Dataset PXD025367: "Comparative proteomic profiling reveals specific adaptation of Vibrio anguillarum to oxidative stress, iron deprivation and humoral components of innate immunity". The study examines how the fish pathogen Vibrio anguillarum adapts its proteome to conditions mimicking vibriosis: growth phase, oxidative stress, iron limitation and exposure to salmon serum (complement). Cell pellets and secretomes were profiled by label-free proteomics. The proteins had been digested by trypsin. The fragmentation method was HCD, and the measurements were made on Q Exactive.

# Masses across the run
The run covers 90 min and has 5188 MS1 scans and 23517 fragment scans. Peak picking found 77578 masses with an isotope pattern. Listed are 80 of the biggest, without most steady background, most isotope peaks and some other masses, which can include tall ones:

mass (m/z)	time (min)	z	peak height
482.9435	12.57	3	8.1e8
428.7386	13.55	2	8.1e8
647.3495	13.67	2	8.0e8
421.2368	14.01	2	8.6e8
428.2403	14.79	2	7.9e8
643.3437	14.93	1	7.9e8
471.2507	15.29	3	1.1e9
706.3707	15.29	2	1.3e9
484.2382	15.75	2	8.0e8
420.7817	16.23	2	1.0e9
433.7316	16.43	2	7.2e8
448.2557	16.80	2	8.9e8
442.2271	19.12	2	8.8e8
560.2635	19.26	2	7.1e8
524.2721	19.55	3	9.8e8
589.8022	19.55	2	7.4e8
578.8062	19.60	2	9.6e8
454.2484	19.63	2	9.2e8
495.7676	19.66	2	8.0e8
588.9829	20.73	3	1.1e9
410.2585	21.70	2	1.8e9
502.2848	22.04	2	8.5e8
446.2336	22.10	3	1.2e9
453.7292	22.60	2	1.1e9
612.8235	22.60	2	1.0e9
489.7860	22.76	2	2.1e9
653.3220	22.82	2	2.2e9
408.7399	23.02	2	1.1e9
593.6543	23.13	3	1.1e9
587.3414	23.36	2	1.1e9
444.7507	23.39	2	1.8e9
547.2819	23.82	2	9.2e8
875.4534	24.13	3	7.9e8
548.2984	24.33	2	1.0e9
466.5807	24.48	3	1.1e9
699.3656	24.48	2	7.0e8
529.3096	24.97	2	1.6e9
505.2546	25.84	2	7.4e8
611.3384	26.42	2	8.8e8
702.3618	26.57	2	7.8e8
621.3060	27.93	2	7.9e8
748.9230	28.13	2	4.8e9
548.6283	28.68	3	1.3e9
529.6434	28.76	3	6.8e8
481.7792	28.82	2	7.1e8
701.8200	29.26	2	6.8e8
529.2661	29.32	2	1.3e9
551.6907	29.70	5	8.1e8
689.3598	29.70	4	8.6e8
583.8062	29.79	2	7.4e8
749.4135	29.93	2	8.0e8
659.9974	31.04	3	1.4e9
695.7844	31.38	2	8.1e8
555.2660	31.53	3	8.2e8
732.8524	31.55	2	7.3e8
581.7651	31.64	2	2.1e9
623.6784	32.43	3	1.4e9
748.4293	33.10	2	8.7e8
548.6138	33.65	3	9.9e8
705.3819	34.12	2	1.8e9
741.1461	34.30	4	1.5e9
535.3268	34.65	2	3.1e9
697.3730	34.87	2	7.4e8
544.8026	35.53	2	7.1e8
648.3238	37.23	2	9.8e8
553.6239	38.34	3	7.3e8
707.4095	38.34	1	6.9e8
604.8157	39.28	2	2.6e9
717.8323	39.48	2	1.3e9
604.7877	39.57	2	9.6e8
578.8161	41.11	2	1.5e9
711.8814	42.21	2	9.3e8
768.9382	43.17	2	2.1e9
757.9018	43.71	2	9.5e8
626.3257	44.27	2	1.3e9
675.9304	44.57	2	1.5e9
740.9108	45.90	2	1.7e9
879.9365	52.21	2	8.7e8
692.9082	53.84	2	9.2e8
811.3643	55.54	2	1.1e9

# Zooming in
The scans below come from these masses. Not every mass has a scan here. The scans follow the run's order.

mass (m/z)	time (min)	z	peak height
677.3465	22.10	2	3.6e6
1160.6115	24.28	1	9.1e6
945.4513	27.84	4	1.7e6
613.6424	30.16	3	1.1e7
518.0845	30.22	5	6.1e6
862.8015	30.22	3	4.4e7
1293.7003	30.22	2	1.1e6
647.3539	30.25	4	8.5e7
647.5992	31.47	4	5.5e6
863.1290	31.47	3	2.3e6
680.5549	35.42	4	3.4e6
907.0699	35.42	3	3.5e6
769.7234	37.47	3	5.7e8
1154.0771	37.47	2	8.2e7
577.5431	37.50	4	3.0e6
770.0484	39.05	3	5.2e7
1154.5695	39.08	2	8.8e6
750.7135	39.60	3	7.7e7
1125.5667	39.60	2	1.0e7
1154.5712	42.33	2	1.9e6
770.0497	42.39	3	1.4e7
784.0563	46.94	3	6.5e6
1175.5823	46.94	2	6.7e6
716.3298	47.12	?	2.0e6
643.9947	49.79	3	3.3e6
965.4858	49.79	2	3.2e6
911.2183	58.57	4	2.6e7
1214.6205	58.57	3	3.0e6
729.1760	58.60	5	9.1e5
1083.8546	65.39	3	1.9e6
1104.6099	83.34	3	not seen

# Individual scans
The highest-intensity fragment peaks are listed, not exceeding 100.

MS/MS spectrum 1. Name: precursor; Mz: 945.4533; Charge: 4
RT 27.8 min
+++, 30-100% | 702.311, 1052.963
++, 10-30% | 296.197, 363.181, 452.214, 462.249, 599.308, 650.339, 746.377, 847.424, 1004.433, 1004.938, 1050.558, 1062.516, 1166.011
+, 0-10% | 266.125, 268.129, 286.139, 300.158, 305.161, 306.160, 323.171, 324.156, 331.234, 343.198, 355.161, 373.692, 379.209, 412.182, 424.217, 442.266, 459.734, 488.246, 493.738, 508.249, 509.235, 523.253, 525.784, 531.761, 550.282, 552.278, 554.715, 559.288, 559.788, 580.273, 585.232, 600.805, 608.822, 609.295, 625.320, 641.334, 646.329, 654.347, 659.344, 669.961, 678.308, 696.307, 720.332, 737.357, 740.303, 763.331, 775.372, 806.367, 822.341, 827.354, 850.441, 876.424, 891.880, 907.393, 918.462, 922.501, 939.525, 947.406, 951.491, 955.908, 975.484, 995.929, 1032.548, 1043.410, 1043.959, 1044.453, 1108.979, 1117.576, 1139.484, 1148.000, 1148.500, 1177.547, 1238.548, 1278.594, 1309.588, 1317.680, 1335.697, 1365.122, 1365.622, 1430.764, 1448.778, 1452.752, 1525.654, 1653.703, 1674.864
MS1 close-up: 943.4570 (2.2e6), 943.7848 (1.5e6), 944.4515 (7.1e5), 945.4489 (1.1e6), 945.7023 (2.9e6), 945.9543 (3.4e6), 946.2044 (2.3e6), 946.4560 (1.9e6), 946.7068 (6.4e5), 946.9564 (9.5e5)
Interpreted peaks: 306.160 -> y2 +MR; 363.181 -> y3 +G; 462.249 -> y4 +V; 599.308 -> y5 +H; 300.158 -> y5 2+; 746.377 -> y6 +F; 373.692 -> y6 2+; 847.424 -> y7 +T; 424.217 -> y7 2+; 918.462 -> y8 +A; 459.734 -> y8 2+; 975.484 -> y9 +G; 488.246 -> y9 2+; 1062.516 -> y10 +S; 531.761 -> y10 2+; 1177.547 -> y11 +D; 1278.594 -> y12 +T; 1365.622 -> y13 +S; 1525.654 -> y14 +C[Carbamidomethyl]; 763.331 -> y14 2+; 1653.703 -> y16 +GA; 827.354 -> y16 2+; 891.880 -> y17 2+ +E; 955.908 -> y18 2+ +Q; 1004.433 -> y19 2+ +P; 669.961 -> y19 3+; 1052.963 -> y20 2+ +P; 702.311 -> y20 3+; 1166.011 -> y22 2+ +PE; 1365.122 -> y26 2+; 442.266 -> b4; 922.501 -> b8; 1050.558 -> b9 +Q; 525.784 -> b9 2+; 1335.697 -> b12 +PST; 1448.778 -> b13 +L; 1674.864 -> b15 +PE; 523.253 -> y10-NH3 2+; 580.273 -> y11-H2O 2+; 995.929 -> y19-NH3 2+; 1043.959 -> y20-H2O 2+; 1044.453 -> y20-NH3 2+; 1108.979 -> y21-NH3 2+; 296.197 -> b3-H2O; 654.347 -> b6-H2O; 1032.548 -> b9-H2O; 608.822 -> b11-H2O 2+; 1317.680 -> b12-H2O; 659.344 -> b12-H2O 2+; 1430.764 -> b13-H2O; 266.125 -> int(HQ); 268.129 -> int(PST-H2O); 286.139 -> int(PST); 323.171 -> int(PPQ); 324.156 -> int(PEP); 343.198 -> int(TIQ); 355.161 -> int(PQE); 379.209 -> int(LHQ); 412.182 -> int(PQEG); 452.214 -> int(EPPQ); 508.249 -> int(ELHQ); 509.235 -> int(PPQEG); 625.320 -> int(PSTLPE); 678.308 -> int(PEPPQE); 1004.938 -> y19 2+ iso1
Peptide call: VTIQTELHQPSTLPEPPQEGAC[Carbamidomethyl]STDSGATFHVGMR (0.99)

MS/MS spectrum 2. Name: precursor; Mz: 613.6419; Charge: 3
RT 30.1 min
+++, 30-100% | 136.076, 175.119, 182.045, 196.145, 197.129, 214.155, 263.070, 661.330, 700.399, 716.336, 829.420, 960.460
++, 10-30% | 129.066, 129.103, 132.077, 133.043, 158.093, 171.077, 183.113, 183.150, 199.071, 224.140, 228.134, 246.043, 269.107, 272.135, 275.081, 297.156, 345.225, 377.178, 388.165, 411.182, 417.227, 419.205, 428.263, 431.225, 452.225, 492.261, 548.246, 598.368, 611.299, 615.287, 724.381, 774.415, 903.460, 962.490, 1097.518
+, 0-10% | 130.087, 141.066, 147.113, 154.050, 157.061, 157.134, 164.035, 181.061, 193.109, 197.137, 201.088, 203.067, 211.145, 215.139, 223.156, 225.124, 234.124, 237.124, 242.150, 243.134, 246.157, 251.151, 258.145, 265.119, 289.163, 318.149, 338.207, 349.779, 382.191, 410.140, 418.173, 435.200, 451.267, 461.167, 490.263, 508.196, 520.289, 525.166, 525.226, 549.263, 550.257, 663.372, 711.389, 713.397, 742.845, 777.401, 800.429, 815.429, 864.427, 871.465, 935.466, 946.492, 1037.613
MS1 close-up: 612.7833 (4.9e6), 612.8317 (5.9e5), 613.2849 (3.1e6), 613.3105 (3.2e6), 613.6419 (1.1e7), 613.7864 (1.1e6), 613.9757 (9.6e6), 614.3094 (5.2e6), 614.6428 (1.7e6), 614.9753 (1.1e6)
Interpreted peaks: 175.119 -> y1 +R; 289.163 -> y2 +N; 452.225 -> y3 +Y; 615.287 -> y4 +Y; 716.336 -> y5 +T; 829.420 -> y6 +I; 960.460 -> y7 +M; 1097.518 -> y8 +H; 549.263 -> y8 2+; 742.845 -> y11 2+ +NC[Carbamidomethyl]L; 242.150 -> b2 +QL; 158.093 -> y1-NH3; 272.135 -> y2-NH3; 435.200 -> y3-NH3; 224.140 -> b2-H2O; 225.124 -> b2-NH3; 338.207 -> b3-NH3; 451.267 -> b4-H2O; 611.299 -> b5-H2O; 724.381 -> b6-H2O; 431.225 -> b7-H2O 2+; 214.155 -> a2; 382.191 -> int(LHM); 388.165 -> int(LNC[Carbamidomethyl]); 411.182 -> int(C[Carbamidomethyl]LH); 525.226 -> int(NC[Carbamidomethyl]LH); 133.043 -> imm C(cam); 136.076 -> imm Y
Peptide call: QLLNC[Carbamidomethyl]LHMITYYNR (0.99)
Looks chimeric with: DM[Oxidation]FDPIISDR, 2+, precursor 612.78. Ions: 263.070 -> b2; 377.178 -> y3; 410.140 -> b3; 490.263 -> y4; 525.166 -> b4; 700.399 -> y6; 815.429 -> y7; 962.490 -> y8

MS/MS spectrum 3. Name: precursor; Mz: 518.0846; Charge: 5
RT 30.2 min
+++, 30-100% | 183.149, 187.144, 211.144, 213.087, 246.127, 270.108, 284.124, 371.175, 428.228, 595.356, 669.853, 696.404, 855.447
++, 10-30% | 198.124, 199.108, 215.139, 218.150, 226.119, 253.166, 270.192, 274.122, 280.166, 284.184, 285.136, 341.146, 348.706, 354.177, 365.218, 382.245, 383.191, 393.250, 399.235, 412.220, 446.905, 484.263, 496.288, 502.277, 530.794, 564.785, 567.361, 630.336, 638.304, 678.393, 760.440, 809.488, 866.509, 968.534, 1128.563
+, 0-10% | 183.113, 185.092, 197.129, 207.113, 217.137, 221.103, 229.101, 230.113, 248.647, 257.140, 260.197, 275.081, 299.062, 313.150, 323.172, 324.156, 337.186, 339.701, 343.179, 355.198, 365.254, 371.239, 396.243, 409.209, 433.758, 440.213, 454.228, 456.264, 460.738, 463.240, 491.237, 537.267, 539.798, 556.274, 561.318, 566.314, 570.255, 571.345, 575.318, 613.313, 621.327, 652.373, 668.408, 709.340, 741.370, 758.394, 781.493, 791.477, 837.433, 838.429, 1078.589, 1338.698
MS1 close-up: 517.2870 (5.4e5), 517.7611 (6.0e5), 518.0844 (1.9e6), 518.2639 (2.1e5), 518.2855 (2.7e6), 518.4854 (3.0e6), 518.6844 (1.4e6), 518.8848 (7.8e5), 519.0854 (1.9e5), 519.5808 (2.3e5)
Interpreted peaks: 218.150 -> y2 +AK; 365.218 -> y3 +F; 183.113 -> y3 2+; 502.277 -> y4 +H; 630.336 -> y5 +Q; 758.394 -> y6 +Q; 855.447 -> y7 +P; 428.228 -> y7 2+; 968.534 -> y8 +L; 1128.563 -> y9 +C[Carbamidomethyl]; 564.785 -> y9 2+; 621.327 -> y10 2+ +I; 1338.698 -> y11 +P; 669.853 -> y11 2+; 446.905 -> y11 3+; 270.192 -> b2 +LR; 399.235 -> b3 +E; 496.288 -> b4 +P; 248.647 -> b4 2+; 595.356 -> b5 +V; 696.404 -> b6 +T; 348.706 -> b6 2+; 809.488 -> b7 +L; 866.509 -> b8 +G; 433.758 -> b8 2+; 1078.589 -> b10 +PD; 539.798 -> b10 2+; 575.318 -> b11 2+ +A; 484.263 -> y4-H2O; 613.313 -> y5-NH3; 741.370 -> y6-NH3; 556.274 -> y9-NH3 2+; 253.166 -> b2-NH3; 678.393 -> b6-H2O; 339.701 -> b6-H2O 2+; 791.477 -> b7-H2O; 396.243 -> b7-H2O 2+; 530.794 -> b10-H2O 2+; 566.314 -> b11-H2O 2+; 371.239 -> a3; 567.361 -> a5; 668.408 -> a6; 781.493 -> a7; 183.149 -> int(PI-CO); 185.092 -> int(PD-CO); 187.144 -> int(TL-CO); 197.129 -> int(PV); 198.124 -> int(PQ-CO); 211.144 -> int(PI); 213.087 -> int(PD); 215.139 -> int(TL); 226.119 -> int(PQ); 246.127 -> int(IC[Carbamidomethyl]-CO); 257.140 -> int(HF-CO); 270.108 -> int(GPD); 274.122 -> int(IC[Carbamidomethyl]); 284.124 -> int(PDA); 285.136 -> int(HF); 341.146 -> int(GPDA); 354.177 -> int(PQQ); 371.175 -> int(PIC[Carbamidomethyl]); 383.191 -> int(LGPD); 491.237 -> int(PQQH); 638.304 -> int(PQQHF); 709.340 -> int(PQQHFA)
Peptide call: LREPVTLGPDAVPIC[Carbamidomethyl]LPQQHFAK (0.99)

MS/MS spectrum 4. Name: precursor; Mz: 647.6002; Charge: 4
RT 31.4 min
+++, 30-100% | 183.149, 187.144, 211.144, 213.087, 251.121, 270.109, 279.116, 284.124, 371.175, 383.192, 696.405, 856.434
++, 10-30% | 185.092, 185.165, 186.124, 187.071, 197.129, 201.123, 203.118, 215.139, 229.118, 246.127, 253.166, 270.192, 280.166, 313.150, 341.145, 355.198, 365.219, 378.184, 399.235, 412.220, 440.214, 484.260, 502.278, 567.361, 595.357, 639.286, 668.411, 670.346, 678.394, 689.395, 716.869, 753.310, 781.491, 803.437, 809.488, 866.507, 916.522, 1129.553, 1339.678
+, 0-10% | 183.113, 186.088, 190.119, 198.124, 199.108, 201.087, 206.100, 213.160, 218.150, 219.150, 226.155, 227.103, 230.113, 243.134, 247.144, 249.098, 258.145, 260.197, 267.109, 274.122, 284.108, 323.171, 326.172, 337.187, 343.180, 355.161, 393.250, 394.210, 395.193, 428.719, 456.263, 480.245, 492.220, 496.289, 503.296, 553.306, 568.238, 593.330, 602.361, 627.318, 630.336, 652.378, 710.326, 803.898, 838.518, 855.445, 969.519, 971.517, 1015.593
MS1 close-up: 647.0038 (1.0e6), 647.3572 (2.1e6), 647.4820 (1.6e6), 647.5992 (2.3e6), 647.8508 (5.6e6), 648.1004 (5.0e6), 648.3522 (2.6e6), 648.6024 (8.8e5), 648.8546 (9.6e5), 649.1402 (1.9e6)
Relative to scan 3, this peptide measures about 0.99 Da heavier. Recurring here: that scan's b6, b7, b8, y2, y3, y3 2+, y4 and y5. Shifted by that mass, divided by the ion's charge: scan 3's y7 to 856.434, y7 2+ to 428.719, y8 to 969.519, y9 to 1129.553, y11 to 1339.678.
Interpreted peaks: 218.150 -> y2 +AK; 365.219 -> y3 +F; 183.113 -> y3 2+; 502.278 -> y4 +H; 630.336 -> y5 +Q; 856.434 -> y7 +PQ[Deamidated]; 428.719 -> y7 2+; 969.519 -> y8 +L; 1129.553 -> y9 +C[Carbamidomethyl]; 1339.678 -> y11 +PI; 670.346 -> y11 2+; 270.192 -> b2 +LR; 399.235 -> b3 +E; 496.289 -> b4 +P; 595.357 -> b5 +V; 696.405 -> b6 +T; 809.488 -> b7 +L; 866.507 -> b8 +G; 201.123 -> y2-NH3; 253.166 -> b2-NH3; 678.394 -> b6-H2O; 567.361 -> a5; 668.411 -> a6; 781.491 -> a7; 838.518 -> a8; 270.109 -> int(GPD); 284.124 -> int(PDA); 326.172 -> int(EPV); 341.145 -> int(GPDA); 355.161 -> int(PQ[Deamidated]Q); 371.175 -> int(PIC[Carbamidomethyl]); 383.192 -> int(LGPD); 480.245 -> int(PDAVP); 484.260 -> int(PIC[Carbamidomethyl]L); 492.220 -> int(PQ[Deamidated]QH); 593.330 -> int(PDAVPI); 639.286 -> int(PQ[Deamidated]QHF); 710.326 -> int(PQ[Deamidated]QHFA)
Peptide call: LREPVTLGPDAVPIC[Carbamidomethyl]LPQ[Deamidated]QHFAK (0.95)

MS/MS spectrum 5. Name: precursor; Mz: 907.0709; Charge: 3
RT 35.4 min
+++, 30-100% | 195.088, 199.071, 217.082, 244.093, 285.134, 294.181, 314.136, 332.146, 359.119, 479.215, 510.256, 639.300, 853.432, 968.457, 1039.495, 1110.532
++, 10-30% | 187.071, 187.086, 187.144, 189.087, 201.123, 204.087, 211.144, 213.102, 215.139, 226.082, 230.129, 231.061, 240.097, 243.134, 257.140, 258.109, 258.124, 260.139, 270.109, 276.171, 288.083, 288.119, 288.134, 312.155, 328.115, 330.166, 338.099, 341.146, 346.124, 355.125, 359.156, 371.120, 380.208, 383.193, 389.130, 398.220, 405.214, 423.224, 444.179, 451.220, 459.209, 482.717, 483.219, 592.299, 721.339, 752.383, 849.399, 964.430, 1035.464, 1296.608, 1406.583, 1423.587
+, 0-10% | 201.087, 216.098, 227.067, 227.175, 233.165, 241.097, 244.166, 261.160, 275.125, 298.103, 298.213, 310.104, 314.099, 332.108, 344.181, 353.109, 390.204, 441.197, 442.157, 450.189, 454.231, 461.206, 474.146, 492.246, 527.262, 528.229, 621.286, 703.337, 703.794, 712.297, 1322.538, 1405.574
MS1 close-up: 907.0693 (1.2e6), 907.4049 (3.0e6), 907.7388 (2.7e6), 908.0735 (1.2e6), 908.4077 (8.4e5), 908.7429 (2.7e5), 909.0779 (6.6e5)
Interpreted peaks: 294.181 -> y2 +FK; 423.224 -> y3 +E; 510.256 -> y4 +S; 639.300 -> y5 +E; 752.383 -> y6 +I; 853.432 -> y7 +T; 968.457 -> y8 +D; 1039.495 -> y9 +A; 1110.532 -> y10 +A; 1296.608 -> y11 +W; 195.088 -> b2 +GH; 332.146 -> b3 +H; 479.215 -> b4 +F; 592.299 -> b5 +L; 721.339 -> b6 +E; 849.399 -> b7 +Q; 964.430 -> b8 +D; 482.717 -> b8 2+; 1035.464 -> b9 +A; 1322.538 -> b12 +GN[Deamidated]D; 1423.587 -> b13 +T; 712.297 -> b13 2+; 276.171 -> y2-H2O; 405.214 -> y3-H2O; 492.246 -> y4-H2O; 621.286 -> y5-H2O; 314.136 -> b3-H2O; 461.206 -> b4-H2O; 703.337 -> b6-H2O; 1405.574 -> b13-H2O; 451.220 -> a4; 187.071 -> int(DA); 187.144 -> int(TI-CO); 189.087 -> int(DT-CO); 199.071 -> int(DT-H2O); 215.139 -> int(TI); 216.098 -> int(QD-CO); 217.082 -> int(DT); 230.129 -> int(WA-CO); 231.061 -> int(N[Deamidated]D); 233.165 -> int(FL-CO); 240.097 -> int(EQ-H2O); 243.134 -> int(LE); 244.093 -> int(QD); 257.140 -> int(HF-CO); 258.109 -> int(EQ); 258.124 -> int(WA); 260.139 -> int(TW-CO); 261.160 -> int(FL); 270.109 -> int(ADT-H2O); 275.125 -> int(HH); 285.134 -> int(HF); 288.083 -> int(GN[Deamidated]D); 288.119 -> int(ADT); 288.134 -> int(TW); 312.155 -> int(DTI-H2O); 314.099 -> int(N[Deamidated]DT-H2O); 328.115 -> int(ESE-H2O); 330.166 -> int(DTI); 332.108 -> int(N[Deamidated]DT); 344.181 -> int(TIE); 346.124 -> int(ESE); 359.119 -> int(DAGN[Deamidated]); 359.156 -> int(AADT); 389.130 -> int(GN[Deamidated]DT); 390.204 -> int(FLE); 398.220 -> int(HFL); 459.209 -> int(DTIE); 527.262 -> int(HFLE); 483.219 -> b8 2+ iso1
Peptide call: GHHFLEQDAGN[Deamidated]DTWAADTIESEFK (0.90)

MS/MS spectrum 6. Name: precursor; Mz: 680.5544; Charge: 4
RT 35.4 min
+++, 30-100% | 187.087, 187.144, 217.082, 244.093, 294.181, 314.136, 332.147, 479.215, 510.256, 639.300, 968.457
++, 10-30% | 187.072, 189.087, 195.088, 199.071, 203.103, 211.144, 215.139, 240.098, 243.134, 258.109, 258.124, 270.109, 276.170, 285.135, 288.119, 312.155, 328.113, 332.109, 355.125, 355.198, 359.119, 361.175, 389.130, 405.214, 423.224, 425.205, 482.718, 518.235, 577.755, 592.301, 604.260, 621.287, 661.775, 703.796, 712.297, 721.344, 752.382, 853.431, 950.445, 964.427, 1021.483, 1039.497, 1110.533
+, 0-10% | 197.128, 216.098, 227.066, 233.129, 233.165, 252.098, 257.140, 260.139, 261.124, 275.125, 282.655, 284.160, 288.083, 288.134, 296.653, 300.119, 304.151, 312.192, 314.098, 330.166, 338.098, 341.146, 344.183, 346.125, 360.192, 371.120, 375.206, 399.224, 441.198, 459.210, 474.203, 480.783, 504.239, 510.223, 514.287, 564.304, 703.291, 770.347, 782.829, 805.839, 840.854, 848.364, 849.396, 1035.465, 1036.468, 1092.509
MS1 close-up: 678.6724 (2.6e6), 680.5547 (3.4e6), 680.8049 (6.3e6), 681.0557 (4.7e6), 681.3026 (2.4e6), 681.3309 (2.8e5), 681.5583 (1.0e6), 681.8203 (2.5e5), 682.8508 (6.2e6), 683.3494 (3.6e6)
Same neutral mass as scan 5, at another charge and at about the same time. Recurring here: that scan's y3, y4, y5, y6, y7, y8, y9 and y10.
Interpreted peaks: 294.181 -> y2 +FK; 423.224 -> y3 +E; 510.256 -> y4 +S; 639.300 -> y5 +E; 752.382 -> y6 +I; 853.431 -> y7 +T; 968.457 -> y8 +D; 1039.497 -> y9 +A; 1110.533 -> y10 +A; 195.088 -> b2 +GH; 332.147 -> b3 +H; 479.215 -> b4 +F; 592.301 -> b5 +L; 296.653 -> b5 2+; 721.344 -> b6 +E; 361.175 -> b6 2+; 849.396 -> b7 +Q; 425.205 -> b7 2+; 964.427 -> b8 +D; 482.718 -> b8 2+; 1035.465 -> b9 +A; 518.235 -> b9 2+; 604.260 -> b11 2+ +GN[Deamidated]; 661.775 -> b12 2+ +D; 712.297 -> b13 2+ +T; 840.854 -> b15 2+ +WA; 276.170 -> y2-H2O; 405.214 -> y3-H2O; 621.287 -> y5-H2O; 950.445 -> y8-H2O; 1021.483 -> y9-H2O; 805.839 -> y14-NH3 2+; 314.136 -> b3-H2O; 474.203 -> b8-NH3 2+; 703.291 -> b13-H2O 2+; 304.151 -> a3; 564.304 -> a5; 187.072 -> int(DA); 187.144 -> int(TI-CO); 189.087 -> int(DT-CO); 197.128 -> int(TI-H2O); 199.071 -> int(DT-H2O); 215.139 -> int(TI); 216.098 -> int(QD-CO); 217.082 -> int(DT); 240.098 -> int(EQ-H2O); 243.134 -> int(LE); 244.093 -> int(QD); 257.140 -> int(HF-CO); 258.109 -> int(EQ); 258.124 -> int(WA); 260.139 -> int(TW-CO); 270.109 -> int(ADT-H2O); 275.125 -> int(HH); 285.135 -> int(HF); 288.083 -> int(GN[Deamidated]D); 288.119 -> int(ADT); 288.134 -> int(TW); 312.155 -> int(DTI-H2O); 314.098 -> int(N[Deamidated]DT-H2O); 328.113 -> int(ESE-H2O); 330.166 -> int(DTI); 332.109 -> int(N[Deamidated]DT); 344.183 -> int(TIE); 346.125 -> int(ESE); 359.119 -> int(DAGN[Deamidated]); 389.130 -> int(GN[Deamidated]DT); 459.210 -> int(DTIE); 703.796 -> b13-H2O 2+ iso1; 1036.468 -> b9 iso1
Peptide call: GHHFLEQDAGN[Deamidated]DTWAADTIESEFK (0.95)

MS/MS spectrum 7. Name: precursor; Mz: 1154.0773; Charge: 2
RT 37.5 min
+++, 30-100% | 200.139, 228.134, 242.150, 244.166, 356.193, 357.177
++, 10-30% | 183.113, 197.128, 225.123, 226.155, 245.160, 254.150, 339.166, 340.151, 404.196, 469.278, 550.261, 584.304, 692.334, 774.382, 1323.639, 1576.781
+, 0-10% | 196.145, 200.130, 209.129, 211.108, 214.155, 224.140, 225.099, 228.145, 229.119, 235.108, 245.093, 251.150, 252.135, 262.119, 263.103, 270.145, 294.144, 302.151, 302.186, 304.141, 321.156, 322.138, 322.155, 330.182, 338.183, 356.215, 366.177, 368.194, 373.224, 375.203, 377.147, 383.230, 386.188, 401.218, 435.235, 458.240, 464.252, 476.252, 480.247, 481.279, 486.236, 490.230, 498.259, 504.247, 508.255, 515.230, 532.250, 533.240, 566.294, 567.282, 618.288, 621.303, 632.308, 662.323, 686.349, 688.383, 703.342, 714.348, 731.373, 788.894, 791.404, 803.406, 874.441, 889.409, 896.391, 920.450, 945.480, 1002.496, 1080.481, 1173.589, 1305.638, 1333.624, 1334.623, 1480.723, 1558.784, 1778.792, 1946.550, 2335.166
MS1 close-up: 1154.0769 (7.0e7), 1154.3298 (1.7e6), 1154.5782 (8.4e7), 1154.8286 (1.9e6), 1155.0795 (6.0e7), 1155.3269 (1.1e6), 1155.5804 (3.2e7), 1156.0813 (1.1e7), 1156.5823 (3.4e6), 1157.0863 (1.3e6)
Interpreted peaks: 244.166 -> y2 +PK; 404.196 -> y3 +C[Carbamidomethyl]; 533.240 -> y4 +E; 632.308 -> y5 +V; 703.342 -> y6 +A; 774.382 -> y7 +A; 889.409 -> y8 +D; 1002.496 -> y9 +L; 1323.639 -> y12 +PSH; 662.323 -> y12 2+; 1576.781 -> y15 +PGV; 788.894 -> y15 2+; 228.134 -> b2 +NI; 356.193 -> b3 +Q; 469.278 -> b4 +L; 584.304 -> b5 +D; 731.373 -> b6 +F; 226.155 -> y2-H2O; 386.188 -> y3-H2O; 515.230 -> y4-H2O; 211.108 -> b2-NH3; 338.183 -> b3-H2O; 339.166 -> b3-NH3; 566.294 -> b5-H2O; 567.282 -> b5-NH3; 714.348 -> b6-NH3; 200.139 -> a2; 197.128 -> int(VP); 214.155 -> int(IQ-CO); 225.099 -> int(SH); 229.119 -> int(LD); 235.108 -> int(DF-CO); 242.150 -> int(IQ); 251.150 -> int(HL); 254.150 -> int(PGV); 263.103 -> int(DF); 302.151 -> int(FPG); 357.177 -> int(QLD); 366.177 -> int(HLD); 401.218 -> int(FPGV); 435.235 -> int(PSHL); 504.247 -> int(QLDF); 550.261 -> int(PSHLD); 621.303 -> int(PSHLDA)
Peptide call: NIQLDFPGVPSHLDAAVEC[Carbamidomethyl]PK (0.99)

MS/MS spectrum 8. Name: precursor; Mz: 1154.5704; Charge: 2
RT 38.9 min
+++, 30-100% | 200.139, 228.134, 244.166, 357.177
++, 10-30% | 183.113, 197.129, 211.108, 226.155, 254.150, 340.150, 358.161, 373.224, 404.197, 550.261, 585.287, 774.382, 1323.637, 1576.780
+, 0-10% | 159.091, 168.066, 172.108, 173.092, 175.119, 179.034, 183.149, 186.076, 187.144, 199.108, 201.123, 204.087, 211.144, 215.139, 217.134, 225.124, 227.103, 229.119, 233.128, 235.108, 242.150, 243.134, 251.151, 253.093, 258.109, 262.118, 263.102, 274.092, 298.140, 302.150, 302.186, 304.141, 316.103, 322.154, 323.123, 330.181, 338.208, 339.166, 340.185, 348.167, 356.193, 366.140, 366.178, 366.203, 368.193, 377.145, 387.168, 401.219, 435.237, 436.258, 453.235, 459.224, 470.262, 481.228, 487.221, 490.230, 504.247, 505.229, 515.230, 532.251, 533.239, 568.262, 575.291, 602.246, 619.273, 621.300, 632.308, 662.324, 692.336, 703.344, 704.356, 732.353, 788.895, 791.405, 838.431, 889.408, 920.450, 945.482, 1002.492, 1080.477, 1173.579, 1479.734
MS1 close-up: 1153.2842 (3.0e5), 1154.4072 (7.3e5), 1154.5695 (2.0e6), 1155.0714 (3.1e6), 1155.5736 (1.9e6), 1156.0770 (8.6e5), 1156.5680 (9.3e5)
Compared with scan 7, the neutral mass is about 0.99 Da heavier. Recurring here: scan 7's y6, y7, y8, y9, y12, y12 2+, y15 and y15 2+. Shifted by that mass: that scan's b3 to 357.177, b4 to 470.262, b5 to 585.287, b6 to 732.353.
Interpreted peaks: 244.166 -> y2 +PK; 404.197 -> y3 +C[Carbamidomethyl]; 533.239 -> y4 +E; 632.308 -> y5 +V; 703.344 -> y6 +A; 774.382 -> y7 +A; 889.408 -> y8 +D; 1002.492 -> y9 +L; 1323.637 -> y12 +PSH; 662.324 -> y12 2+; 1479.734 -> y14 +GV; 1576.780 -> y15 +P; 788.895 -> y15 2+; 228.134 -> b2 +NI; 357.177 -> b3 +Q[Deamidated]; 470.262 -> b4 +L; 585.287 -> b5 +D; 732.353 -> b6 +F; 226.155 -> y2-H2O; 387.168 -> y3-NH3; 515.230 -> y4-H2O; 211.108 -> b2-NH3; 339.166 -> b3-H2O; 340.150 -> b3-NH3; 453.235 -> b4-NH3; 568.262 -> b5-NH3; 200.139 -> a2; 197.129 -> int(VP); 201.123 -> int(LD-CO); 215.139 -> int(IQ[Deamidated]-CO); 229.119 -> int(LD); 235.108 -> int(DF-CO); 242.150 -> int(AAV); 243.134 -> int(IQ[Deamidated]); 251.151 -> int(HL); 254.150 -> int(PGV); 258.109 -> int(DAA); 263.102 -> int(DF); 302.150 -> int(FPG); 304.141 -> int(PSH-H2O); 322.154 -> int(PSH); 358.161 -> int(Q[Deamidated]LD); 366.178 -> int(HLD); 401.219 -> int(FPGV); 435.237 -> int(PSHL); 505.229 -> int(Q[Deamidated]LDF); 550.261 -> int(PSHLD); 575.291 -> int(PGVPSH); 621.300 -> int(PSHLDA)
Peptide call: NIQ[Deamidated]LDFPGVPSHLDAAVEC[Carbamidomethyl]PK (0.95)

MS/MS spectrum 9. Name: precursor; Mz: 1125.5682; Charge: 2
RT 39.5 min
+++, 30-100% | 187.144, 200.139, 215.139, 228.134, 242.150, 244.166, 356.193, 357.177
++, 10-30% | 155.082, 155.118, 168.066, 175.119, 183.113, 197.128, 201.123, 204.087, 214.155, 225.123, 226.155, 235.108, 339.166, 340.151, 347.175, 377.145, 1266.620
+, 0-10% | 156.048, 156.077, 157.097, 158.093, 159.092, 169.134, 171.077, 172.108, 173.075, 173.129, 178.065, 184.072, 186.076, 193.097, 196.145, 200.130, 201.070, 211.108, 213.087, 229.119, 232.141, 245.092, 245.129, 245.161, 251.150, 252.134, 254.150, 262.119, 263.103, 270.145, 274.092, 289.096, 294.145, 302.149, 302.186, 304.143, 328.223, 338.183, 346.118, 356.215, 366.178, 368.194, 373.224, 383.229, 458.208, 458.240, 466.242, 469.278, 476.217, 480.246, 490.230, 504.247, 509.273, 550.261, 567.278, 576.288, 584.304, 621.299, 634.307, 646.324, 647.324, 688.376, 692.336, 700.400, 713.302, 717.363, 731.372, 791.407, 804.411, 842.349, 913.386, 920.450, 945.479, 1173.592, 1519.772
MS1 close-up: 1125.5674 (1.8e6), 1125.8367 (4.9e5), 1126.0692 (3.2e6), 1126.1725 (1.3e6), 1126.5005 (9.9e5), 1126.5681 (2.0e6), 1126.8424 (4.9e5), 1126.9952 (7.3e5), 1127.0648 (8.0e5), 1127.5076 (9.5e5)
Compared with scan 7, the neutral mass is about 57.02 Da lighter. Shared peaks include scan 7's b2, b3, b4, b5, b6 and y2. Moved by the same mass: that scan's y3 to 347.175, y4 to 476.217, y6 to 646.324, y7 to 717.363, y9 to 945.479.
Interpreted peaks: 244.166 -> y2 +PK; 347.175 -> y3 +C; 476.217 -> y4 +E; 646.324 -> y6 +AV; 717.363 -> y7 +A; 945.479 -> y9 +LD; 1266.620 -> y12 +PSH; 228.134 -> b2 +NI; 356.193 -> b3 +Q; 469.278 -> b4 +L; 584.304 -> b5 +D; 731.372 -> b6 +F; 226.155 -> y2-H2O; 458.208 -> y4-H2O; 211.108 -> b2-NH3; 338.183 -> b3-H2O; 339.166 -> b3-NH3; 567.278 -> b5-NH3; 200.139 -> a2; 242.150 -> int(AAV); 254.150 -> int(PGV); 302.149 -> int(FPG); 357.177 -> int(QLD); 366.178 -> int(HLD); 504.247 -> int(QLDF); 550.261 -> int(PSHLD); 621.299 -> int(PSHLDA)
Peptide call: NIQLDFPGVPSHLDAAVECPK (0.99)

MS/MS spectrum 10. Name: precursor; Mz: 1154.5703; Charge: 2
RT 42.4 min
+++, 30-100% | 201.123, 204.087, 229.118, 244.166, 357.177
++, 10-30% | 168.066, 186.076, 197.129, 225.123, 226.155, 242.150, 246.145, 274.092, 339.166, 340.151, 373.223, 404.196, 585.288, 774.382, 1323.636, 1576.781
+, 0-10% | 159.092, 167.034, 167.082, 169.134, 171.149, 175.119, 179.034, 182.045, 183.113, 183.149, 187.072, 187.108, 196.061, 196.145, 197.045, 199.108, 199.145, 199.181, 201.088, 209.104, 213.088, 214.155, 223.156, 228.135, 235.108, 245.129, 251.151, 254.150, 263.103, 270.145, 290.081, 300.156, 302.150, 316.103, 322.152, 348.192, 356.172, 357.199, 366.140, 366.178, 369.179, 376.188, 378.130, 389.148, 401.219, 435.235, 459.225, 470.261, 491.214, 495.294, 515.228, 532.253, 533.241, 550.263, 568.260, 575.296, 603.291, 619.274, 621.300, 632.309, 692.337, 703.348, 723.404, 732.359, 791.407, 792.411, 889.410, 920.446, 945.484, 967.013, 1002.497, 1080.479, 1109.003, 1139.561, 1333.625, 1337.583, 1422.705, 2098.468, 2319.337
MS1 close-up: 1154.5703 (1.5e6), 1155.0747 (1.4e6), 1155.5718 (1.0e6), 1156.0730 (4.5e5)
Same precursor as scan 8, but 3 min later. A modification may sit on another residue here, which would move the fragments between the two sites. The peaks in common include scan 8's y4, y5, y6, y7, y8, y9, y12 and y15.
Interpreted peaks: 244.166 -> y2 +PK; 404.196 -> y3 +C[Carbamidomethyl]; 533.241 -> y4 +E; 632.309 -> y5 +V; 703.348 -> y6 +A; 774.382 -> y7 +A; 889.410 -> y8 +D; 1002.497 -> y9 +L; 1139.561 -> y10 +H; 1323.636 -> y12 +PS; 1422.705 -> y13 +V; 1576.781 -> y15 +PG; 229.118 -> b2 +N[Deamidated]I; 357.177 -> b3 +Q; 470.261 -> b4 +L; 585.288 -> b5 +D; 732.359 -> b6 +F; 226.155 -> y2-H2O; 515.228 -> y4-H2O; 339.166 -> b3-H2O; 340.151 -> b3-NH3; 568.260 -> b5-NH3; 201.123 -> a2; 169.134 -> int(VP-CO); 187.072 -> int(DA); 197.129 -> int(VP); 214.155 -> int(IQ-CO); 223.156 -> int(HL-CO); 235.108 -> int(DF-CO); 242.150 -> int(IQ); 245.129 -> int(FP); 251.151 -> int(HL); 254.150 -> int(PGV); 263.103 -> int(DF); 290.081 -> int(EC[Carbamidomethyl]); 300.156 -> int(LDA); 302.150 -> int(FPG); 322.152 -> int(PSH); 366.178 -> int(HLD); 376.188 -> int(LDF); 389.148 -> int(VEC[Carbamidomethyl]); 401.219 -> int(FPGV); 435.235 -> int(PSHL); 550.263 -> int(PSHLD); 575.296 -> int(PGVPSH); 621.300 -> int(PSHLDA)
Peptide call: N[Deamidated]IQLDFPGVPSHLDAAVEC[Carbamidomethyl]PK (0.60) or NIQ[Deamidated]LDFPGVPSHLDAAVEC[Carbamidomethyl]PK (0.35)
The site of the modification is ambiguous.

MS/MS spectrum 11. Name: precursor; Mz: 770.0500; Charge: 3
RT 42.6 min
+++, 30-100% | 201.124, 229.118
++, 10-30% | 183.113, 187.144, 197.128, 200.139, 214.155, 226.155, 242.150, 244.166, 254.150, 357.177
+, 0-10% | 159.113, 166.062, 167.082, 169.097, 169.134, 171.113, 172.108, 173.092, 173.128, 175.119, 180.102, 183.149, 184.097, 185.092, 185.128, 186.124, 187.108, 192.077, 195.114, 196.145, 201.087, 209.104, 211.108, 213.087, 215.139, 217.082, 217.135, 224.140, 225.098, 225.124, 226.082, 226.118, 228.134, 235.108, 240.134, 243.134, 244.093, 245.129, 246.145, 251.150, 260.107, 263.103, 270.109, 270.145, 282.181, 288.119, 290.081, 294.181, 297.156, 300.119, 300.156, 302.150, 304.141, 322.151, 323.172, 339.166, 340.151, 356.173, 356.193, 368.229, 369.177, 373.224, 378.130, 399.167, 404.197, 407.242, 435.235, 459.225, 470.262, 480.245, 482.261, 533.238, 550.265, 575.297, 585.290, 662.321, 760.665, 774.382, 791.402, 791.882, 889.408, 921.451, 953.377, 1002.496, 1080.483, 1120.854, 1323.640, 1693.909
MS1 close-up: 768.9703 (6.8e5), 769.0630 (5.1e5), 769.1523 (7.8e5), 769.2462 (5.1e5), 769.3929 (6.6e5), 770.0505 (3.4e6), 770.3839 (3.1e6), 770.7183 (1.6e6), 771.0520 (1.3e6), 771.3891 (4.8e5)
The same neutral mass as scan 8, in a different charge state, but 4 min later. Recurring here: that scan's y2, y3, y4, y7, y8, y9, y12 and y12 2+.
Interpreted peaks: 244.166 -> y2 +PK; 404.197 -> y3 +C[Carbamidomethyl]; 533.238 -> y4 +E; 774.382 -> y7 +AAV; 889.408 -> y8 +D; 1002.496 -> y9 +L; 1323.640 -> y12 +PSH; 662.321 -> y12 2+; 228.134 -> b2 +NI; 357.177 -> b3 +Q[Deamidated]; 470.262 -> b4 +L; 585.290 -> b5 +D; 226.155 -> y2-H2O; 211.108 -> b2-NH3; 339.166 -> b3-H2O; 340.151 -> b3-NH3; 200.139 -> a2; 242.150 -> int(AAV); 254.150 -> int(PGV); 300.156 -> int(LDA); 302.150 -> int(FPG); 304.141 -> int(PSH-H2O); 322.151 -> int(PSH); 435.235 -> int(PSHL); 550.265 -> int(PSHLD); 575.297 -> int(PGVPSH)
Peptide call: NIQ[Deamidated]LDFPGVPSHLDAAVEC[Carbamidomethyl]PK (0.60) or N[Deamidated]IQLDFPGVPSHLDAAVEC[Carbamidomethyl]PK (0.40)
The site of the modification is ambiguous.

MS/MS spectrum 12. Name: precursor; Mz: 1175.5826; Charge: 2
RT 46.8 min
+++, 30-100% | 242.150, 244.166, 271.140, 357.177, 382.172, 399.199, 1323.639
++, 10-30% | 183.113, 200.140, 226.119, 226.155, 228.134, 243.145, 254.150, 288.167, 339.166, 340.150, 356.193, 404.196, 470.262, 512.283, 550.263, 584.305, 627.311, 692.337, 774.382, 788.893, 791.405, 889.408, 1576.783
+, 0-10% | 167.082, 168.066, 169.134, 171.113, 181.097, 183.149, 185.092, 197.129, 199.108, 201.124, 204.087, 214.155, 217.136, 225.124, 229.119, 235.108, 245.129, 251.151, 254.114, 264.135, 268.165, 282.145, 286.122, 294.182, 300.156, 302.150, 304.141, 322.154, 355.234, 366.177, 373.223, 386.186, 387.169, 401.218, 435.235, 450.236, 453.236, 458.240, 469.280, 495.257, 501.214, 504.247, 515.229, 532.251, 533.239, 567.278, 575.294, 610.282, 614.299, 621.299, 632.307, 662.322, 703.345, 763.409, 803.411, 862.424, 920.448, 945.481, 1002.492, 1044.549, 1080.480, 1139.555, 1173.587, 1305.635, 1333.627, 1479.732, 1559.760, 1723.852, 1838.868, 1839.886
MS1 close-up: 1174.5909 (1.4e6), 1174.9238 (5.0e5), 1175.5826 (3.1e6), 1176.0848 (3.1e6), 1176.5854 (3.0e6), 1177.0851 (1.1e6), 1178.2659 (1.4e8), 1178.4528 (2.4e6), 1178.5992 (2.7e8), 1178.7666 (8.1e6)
Against scan 7, this peptide measures about 43.01 Da heavier. Shared peaks include that scan's y3, y4, y5, y6, y8, y9, y12 and y12 2+. Shifted by that mass: that scan's b2 to 271.140, b3 to 399.199, b4 to 512.283, b5 to 627.311, b6 to 774.382.
Interpreted peaks: 244.166 -> y2 +PK; 404.196 -> y3 +C[Carbamidomethyl]; 533.239 -> y4 +E; 632.307 -> y5 +V; 703.345 -> y6 +A; 889.408 -> y8 +DA; 1002.492 -> y9 +L; 1139.555 -> y10 +H; 1323.639 -> y12 +PS; 662.322 -> y12 2+; 1479.732 -> y14 +GV; 1723.852 -> y16 +FP; 862.424 -> y16 2+; 1838.868 -> y17 +D; 271.140 -> b2 +[Carbamyl]-NI; 399.199 -> b3 +Q; 512.283 -> b4 +L; 627.311 -> b5 +D; 774.382 -> b6 +F; 1576.783 -> b14; 788.893 -> b14 2+; 226.155 -> y2-H2O; 386.186 -> y3-H2O; 387.169 -> y3-NH3; 515.229 -> y4-H2O; 614.299 -> y5-H2O; 1305.635 -> y12-H2O; 254.114 -> b2-NH3; 382.172 -> b3-NH3; 495.257 -> b4-NH3; 610.282 -> b5-NH3; 1559.760 -> b14-NH3; 243.145 -> a2; 167.082 -> int(PS-H2O); 169.134 -> int(VP-CO); 171.113 -> int(AV); 185.092 -> int(PS); 197.129 -> int(VP); 201.124 -> int(LD-CO); 214.155 -> int(IQ-CO); 229.119 -> int(LD); 242.150 -> int(IQ); 245.129 -> int(FP); 251.151 -> int(HL); 254.150 -> int(PGV); 300.156 -> int(LDA); 302.150 -> int(FPG); 304.141 -> int(PSH-H2O); 322.154 -> int(PSH); 355.234 -> int(IQL); 357.177 -> int(QLD); 366.177 -> int(HLD); 401.218 -> int(FPGV); 435.235 -> int(PSHL); 470.262 -> int(IQLD); 504.247 -> int(QLDF); 550.263 -> int(PSHLD); 575.294 -> int(PGVPSH); 621.299 -> int(PSHLDA); 1839.886 -> y17 iso1
Peptide call: [Carbamyl]-NIQLDFPGVPSHLDAAVEC[Carbamidomethyl]PK (0.85)

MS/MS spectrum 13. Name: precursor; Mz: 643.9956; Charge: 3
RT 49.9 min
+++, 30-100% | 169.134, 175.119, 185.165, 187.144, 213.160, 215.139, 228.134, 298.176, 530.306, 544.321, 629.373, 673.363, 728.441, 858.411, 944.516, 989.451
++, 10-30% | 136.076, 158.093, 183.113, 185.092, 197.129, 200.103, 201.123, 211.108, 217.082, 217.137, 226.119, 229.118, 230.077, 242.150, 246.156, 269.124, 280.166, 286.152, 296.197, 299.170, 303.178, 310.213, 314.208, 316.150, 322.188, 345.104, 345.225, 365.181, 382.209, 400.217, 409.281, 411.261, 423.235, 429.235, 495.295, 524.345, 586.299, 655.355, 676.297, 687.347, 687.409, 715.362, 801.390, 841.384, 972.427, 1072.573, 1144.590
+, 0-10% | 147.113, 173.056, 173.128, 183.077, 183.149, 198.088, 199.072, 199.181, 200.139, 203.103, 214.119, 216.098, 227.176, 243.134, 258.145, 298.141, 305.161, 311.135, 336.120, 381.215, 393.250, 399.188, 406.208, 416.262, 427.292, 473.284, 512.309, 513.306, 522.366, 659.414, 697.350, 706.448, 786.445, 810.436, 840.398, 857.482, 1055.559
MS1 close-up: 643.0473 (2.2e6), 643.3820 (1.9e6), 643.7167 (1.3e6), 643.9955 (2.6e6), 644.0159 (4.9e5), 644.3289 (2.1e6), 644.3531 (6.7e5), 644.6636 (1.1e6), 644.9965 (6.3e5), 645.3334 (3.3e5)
Interpreted peaks: 175.119 -> y1 +R; 322.188 -> y2 +F; 423.235 -> y3 +T; 586.299 -> y4 +Y; 687.347 -> y5 +T; 801.390 -> y6 +N; 858.411 -> y7 +G; 989.451 -> y8 +M; 228.134 -> b2 +LN; 299.170 -> b3 +A; 400.217 -> b4 +T; 513.306 -> b5 +I; 715.362 -> b7 +SD; 1072.573 -> b10 +LIM; 158.093 -> y1-NH3; 305.161 -> y2-NH3; 406.208 -> y3-NH3; 840.398 -> y7-H2O; 841.384 -> y7-NH3; 972.427 -> y8-NH3; 211.108 -> b2-NH3; 382.209 -> b4-H2O; 495.295 -> b5-H2O; 697.350 -> b7-H2O; 810.436 -> b8-H2O; 200.139 -> a2; 298.141 -> int(ISD-H2O); 316.150 -> int(ISD); 429.235 -> int(ISDL); 136.076 -> imm Y
Peptide call: LNATISDLIMGNTYTFR (0.99)
Looks chimeric with: LVLTITTLQSEVVNLQR, 3+, precursor 643.05. Ions: 213.160 -> b2; 303.178 -> y2; 416.262 -> y3; 427.292 -> b4; 530.306 -> y4; 629.373 -> y5; 728.441 -> y6; 857.482 -> y7; 944.516 -> y8

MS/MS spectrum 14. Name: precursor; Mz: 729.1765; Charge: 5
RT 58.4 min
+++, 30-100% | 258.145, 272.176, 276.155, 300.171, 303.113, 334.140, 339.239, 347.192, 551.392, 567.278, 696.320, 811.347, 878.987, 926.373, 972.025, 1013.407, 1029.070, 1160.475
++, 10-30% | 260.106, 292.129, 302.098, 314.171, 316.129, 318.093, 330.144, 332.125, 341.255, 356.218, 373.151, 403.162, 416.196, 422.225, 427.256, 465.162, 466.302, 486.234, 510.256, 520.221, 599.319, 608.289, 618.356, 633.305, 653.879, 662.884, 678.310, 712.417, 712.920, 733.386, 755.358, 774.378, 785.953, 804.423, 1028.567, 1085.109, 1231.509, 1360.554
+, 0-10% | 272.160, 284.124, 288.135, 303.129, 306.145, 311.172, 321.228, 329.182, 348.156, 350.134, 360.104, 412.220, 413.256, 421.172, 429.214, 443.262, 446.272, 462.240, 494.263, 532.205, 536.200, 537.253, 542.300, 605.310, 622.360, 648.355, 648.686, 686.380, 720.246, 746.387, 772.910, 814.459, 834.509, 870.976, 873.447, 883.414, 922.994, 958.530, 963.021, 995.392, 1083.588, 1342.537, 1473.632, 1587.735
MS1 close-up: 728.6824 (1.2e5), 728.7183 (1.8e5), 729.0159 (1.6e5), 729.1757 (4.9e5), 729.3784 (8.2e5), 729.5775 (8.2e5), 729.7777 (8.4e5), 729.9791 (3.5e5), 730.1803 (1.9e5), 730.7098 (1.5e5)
Interpreted peaks: 276.155 -> y2 +EK; 347.192 -> y3 +A; 510.256 -> y4 +Y; 567.278 -> y5 +G; 696.320 -> y6 +E; 811.347 -> y7 +D; 926.373 -> y8 +D; 1013.407 -> y9 +S; 1160.475 -> y10 +F; 1231.509 -> y11 +A; 1360.554 -> y12 +E; 1473.632 -> y13 +I; 341.255 -> b3 +LVK; 551.392 -> b5 +PL; 834.509 -> b8 +PAD; 662.884 -> b12 2+; 712.417 -> b13 2+ +V; 785.953 -> b14 2+ +F; 814.459 -> b15 2+ +G; 878.987 -> b16 2+ +E; 972.025 -> b17 2+ +W; 648.355 -> b17 3+; 1028.567 -> b18 2+ +I; 1085.109 -> b19 2+ +L; 258.145 -> y2-H2O; 329.182 -> y3-H2O; 678.310 -> y6-H2O; 995.392 -> y9-H2O; 1342.537 -> y12-H2O; 653.879 -> b12-H2O 2+; 963.021 -> b17-H2O 2+; 272.176 -> int(WI-CO); 284.124 -> int(PAD); 288.135 -> int(EW-CO); 292.129 -> int(GYA); 300.171 -> int(WI); 302.098 -> int(DEG); 306.145 -> int(AFS); 314.171 -> int(IEA); 316.129 -> int(EW); 318.093 -> int(SDD); 330.144 -> int(EAF-H2O); 332.125 -> int(FSD-H2O); 334.140 -> int(FGE); 339.239 -> int(KPL); 348.156 -> int(EAF); 350.134 -> int(FSD); 356.218 -> int(LIE); 360.104 -> int(DDE); 373.151 -> int(GEW); 412.220 -> int(PADK); 413.256 -> int(WIL); 421.172 -> int(AFSD); 427.256 -> int(LIEA); 429.214 -> int(EWI); 465.162 -> int(FSDD); 486.234 -> int(GEWI); 494.263 -> int(PLPAD); 520.221 -> int(FGEW); 542.300 -> int(EWIL); 622.360 -> int(PLPADK); 648.686 -> b17 3+ iso1; 712.920 -> b13 2+ iso1; 1029.070 -> b18 2+ iso1
Peptide call: LVKPLPADKFNTVFGEWILIEAFSDDEGYAEK (0.99)

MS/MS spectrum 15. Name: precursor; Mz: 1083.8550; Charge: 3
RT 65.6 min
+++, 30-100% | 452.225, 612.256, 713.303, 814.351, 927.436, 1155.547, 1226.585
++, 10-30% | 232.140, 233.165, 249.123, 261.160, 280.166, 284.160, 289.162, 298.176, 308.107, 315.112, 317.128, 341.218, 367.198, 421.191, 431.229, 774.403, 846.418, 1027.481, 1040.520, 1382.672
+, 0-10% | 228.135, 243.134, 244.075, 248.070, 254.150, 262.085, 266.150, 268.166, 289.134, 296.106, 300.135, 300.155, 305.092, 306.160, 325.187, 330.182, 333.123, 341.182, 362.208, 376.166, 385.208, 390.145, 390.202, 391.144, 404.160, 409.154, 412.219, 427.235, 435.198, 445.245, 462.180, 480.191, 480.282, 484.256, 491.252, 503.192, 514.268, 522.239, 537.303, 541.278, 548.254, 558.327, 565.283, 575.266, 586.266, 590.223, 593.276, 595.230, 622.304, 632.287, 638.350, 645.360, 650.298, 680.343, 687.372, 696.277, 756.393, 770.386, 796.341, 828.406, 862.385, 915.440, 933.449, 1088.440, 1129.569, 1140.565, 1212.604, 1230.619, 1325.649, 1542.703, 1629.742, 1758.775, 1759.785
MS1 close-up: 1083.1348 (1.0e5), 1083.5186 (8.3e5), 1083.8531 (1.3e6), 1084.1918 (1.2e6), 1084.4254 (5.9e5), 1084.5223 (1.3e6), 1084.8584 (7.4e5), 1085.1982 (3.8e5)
Interpreted peaks: 232.140 -> y2 +GR; 289.162 -> y3 +G; 452.225 -> y4 +Y; 612.256 -> y5 +C[Carbamidomethyl]; 713.303 -> y6 +T; 814.351 -> y7 +T; 927.436 -> y8 +I; 1040.520 -> y9 +L; 1155.547 -> y10 +D; 1226.585 -> y11 +A; 1325.649 -> y12 +V; 1382.672 -> y13 +G; 1542.703 -> y14 +C[Carbamidomethyl]; 1629.742 -> y15 +S; 1758.775 -> y16 +E; 261.160 -> b2 +IF; 421.191 -> b3 +C[Carbamidomethyl]; 522.239 -> b4 +T; 593.276 -> b5 +A; 650.298 -> b6 +G; 846.418 -> b8 +PV; 933.449 -> b9 +S; 1129.569 -> b11 +PV; 1230.619 -> b12 +T; 435.198 -> y4-NH3; 595.230 -> y5-NH3; 696.277 -> y6-NH3; 796.341 -> y7-H2O; 575.266 -> b5-H2O; 632.287 -> b6-H2O; 828.406 -> b8-H2O; 915.440 -> b9-H2O; 1212.604 -> b12-H2O; 233.165 -> a2; 565.283 -> a5; 622.304 -> a6; 228.135 -> int(GVA); 243.134 -> int(LE); 244.075 -> int(C[Carbamidomethyl]T-H2O); 248.070 -> int(SC[Carbamidomethyl]); 249.123 -> int(TF); 254.150 -> int(GPV); 262.085 -> int(C[Carbamidomethyl]T); 266.150 -> int(PVS-H2O); 280.166 -> int(PVT-H2O); 284.160 -> int(PVS); 298.176 -> int(PVT); 300.155 -> int(ADL); 305.092 -> int(SC[Carbamidomethyl]G); 308.107 -> int(FC[Carbamidomethyl]); 315.112 -> int(C[Carbamidomethyl]TA-H2O); 317.128 -> int(C[Carbamidomethyl]GV); 325.187 -> int(AGPV); 333.123 -> int(C[Carbamidomethyl]TA); 341.182 -> int(GPVS); 362.208 -> int(TFL); 385.208 -> int(SPVT); 390.145 -> int(C[Carbamidomethyl]TAG); 390.202 -> int(FLE); 391.144 -> int(FC[Carbamidomethyl]T-H2O); 404.160 -> int(SC[Carbamidomethyl]GV); 409.154 -> int(FC[Carbamidomethyl]T); 445.245 -> int(PVTF); 480.191 -> int(FC[Carbamidomethyl]TA); 480.282 -> int(PVSPV); 491.252 -> int(TFLE); 558.327 -> int(PVTFL); 687.372 -> int(PVTFLE); 1759.785 -> y16 iso1
Peptide call: IFC[Carbamidomethyl]TAGPVSPVTFLESC[Carbamidomethyl]GVADLITTC[Carbamidomethyl]YGGR isolated at M+1 (0.99)

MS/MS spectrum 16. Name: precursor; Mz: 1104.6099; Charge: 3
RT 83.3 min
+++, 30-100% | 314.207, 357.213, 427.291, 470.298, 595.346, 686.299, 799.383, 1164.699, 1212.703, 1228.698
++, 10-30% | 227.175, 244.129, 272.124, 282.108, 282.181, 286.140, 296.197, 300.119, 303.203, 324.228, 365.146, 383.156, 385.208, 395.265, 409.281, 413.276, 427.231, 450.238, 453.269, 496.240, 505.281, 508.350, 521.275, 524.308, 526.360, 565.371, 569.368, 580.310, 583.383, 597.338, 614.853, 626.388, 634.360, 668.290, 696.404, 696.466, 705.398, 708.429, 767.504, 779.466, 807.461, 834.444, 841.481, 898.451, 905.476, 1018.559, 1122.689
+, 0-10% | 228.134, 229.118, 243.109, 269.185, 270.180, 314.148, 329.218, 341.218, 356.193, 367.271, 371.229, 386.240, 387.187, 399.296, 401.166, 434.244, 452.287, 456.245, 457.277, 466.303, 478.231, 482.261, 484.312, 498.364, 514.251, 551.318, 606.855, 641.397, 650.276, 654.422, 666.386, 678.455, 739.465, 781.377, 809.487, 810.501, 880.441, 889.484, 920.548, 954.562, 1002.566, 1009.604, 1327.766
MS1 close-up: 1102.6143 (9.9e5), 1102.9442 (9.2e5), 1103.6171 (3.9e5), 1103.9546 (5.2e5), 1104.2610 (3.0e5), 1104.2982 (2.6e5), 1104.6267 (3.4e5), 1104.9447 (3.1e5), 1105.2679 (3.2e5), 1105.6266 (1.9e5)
Interpreted peaks: 905.476 -> y7; 314.207 -> b3 +SLL; 270.180 -> b5 2+ +PK; 834.444 -> y15-NH3 2+; 296.197 -> b3-H2O
Peptide call: SLLPKFVLFTALAHSANPDVLAVSESWLRK isolated at M+2 (0.15) or SLLPKFVIFTALAHSANPDVLAVSESWLRK isolated at M+2 (0.15) or APRGAPAAAAAAAPPPTPAPPPPPAPVAAAAPARAPR isolated at M+1 (0.10) or SLLPKFVLFTALAHSAN[Deamidated]PDVLAVSESWLRK isolated at M+1 (0.10)

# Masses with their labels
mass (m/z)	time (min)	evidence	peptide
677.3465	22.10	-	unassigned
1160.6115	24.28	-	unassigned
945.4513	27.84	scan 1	VTIQTELHQPSTLPEPPQEGAC[Carbamidomethyl]STDSGATFHVGMR
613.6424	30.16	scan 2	QLLNC[Carbamidomethyl]LHMITYYNR
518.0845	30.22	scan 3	LREPVTLGPDAVPIC[Carbamidomethyl]LPQQHFAK
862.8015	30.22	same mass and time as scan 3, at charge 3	LREPVTLGPDAVPIC[Carbamidomethyl]LPQQHFAK
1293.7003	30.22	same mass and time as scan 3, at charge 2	LREPVTLGPDAVPIC[Carbamidomethyl]LPQQHFAK
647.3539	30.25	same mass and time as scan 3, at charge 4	LREPVTLGPDAVPIC[Carbamidomethyl]LPQQHFAK
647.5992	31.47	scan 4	LREPVTLGPDAVPIC[Carbamidomethyl]LPQ[Deamidated]QHFAK
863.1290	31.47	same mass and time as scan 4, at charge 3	LREPVTLGPDAVPIC[Carbamidomethyl]LPQ[Deamidated]QHFAK
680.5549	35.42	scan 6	GHHFLEQDAGN[Deamidated]DTWAADTIESEFK
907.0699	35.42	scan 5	GHHFLEQDAGN[Deamidated]DTWAADTIESEFK
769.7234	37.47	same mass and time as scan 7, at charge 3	NIQLDFPGVPSHLDAAVEC[Carbamidomethyl]PK
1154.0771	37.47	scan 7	NIQLDFPGVPSHLDAAVEC[Carbamidomethyl]PK
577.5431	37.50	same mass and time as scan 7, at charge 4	NIQLDFPGVPSHLDAAVEC[Carbamidomethyl]PK
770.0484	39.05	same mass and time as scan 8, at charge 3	NIQ[Deamidated]LDFPGVPSHLDAAVEC[Carbamidomethyl]PK
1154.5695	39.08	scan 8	NIQ[Deamidated]LDFPGVPSHLDAAVEC[Carbamidomethyl]PK
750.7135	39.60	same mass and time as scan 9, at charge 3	NIQLDFPGVPSHLDAAVECPK
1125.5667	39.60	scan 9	NIQLDFPGVPSHLDAAVECPK
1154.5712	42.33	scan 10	N[Deamidated]IQLDFPGVPSHLDAAVEC[Carbamidomethyl]PK (site uncertain)
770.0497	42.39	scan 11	NIQ[Deamidated]LDFPGVPSHLDAAVEC[Carbamidomethyl]PK (site uncertain)
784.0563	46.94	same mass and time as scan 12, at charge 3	[Carbamyl]-NIQLDFPGVPSHLDAAVEC[Carbamidomethyl]PK
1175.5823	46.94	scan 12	[Carbamyl]-NIQLDFPGVPSHLDAAVEC[Carbamidomethyl]PK
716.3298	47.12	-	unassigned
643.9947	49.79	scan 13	LNATISDLIMGNTYTFR
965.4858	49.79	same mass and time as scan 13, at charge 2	LNATISDLIMGNTYTFR
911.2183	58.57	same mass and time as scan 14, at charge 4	LVKPLPADKFNTVFGEWILIEAFSDDEGYAEK
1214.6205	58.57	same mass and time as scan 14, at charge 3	LVKPLPADKFNTVFGEWILIEAFSDDEGYAEK
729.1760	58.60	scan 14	LVKPLPADKFNTVFGEWILIEAFSDDEGYAEK
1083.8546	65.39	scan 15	IFC[Carbamidomethyl]TAGPVSPVTFLESC[Carbamidomethyl]GVADLITTC[Carbamidomethyl]YGGR isolated at M+1
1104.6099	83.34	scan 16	SLLPKFVLFTALAHSANPDVLAVSESWLRK isolated at M+2 (only a guess)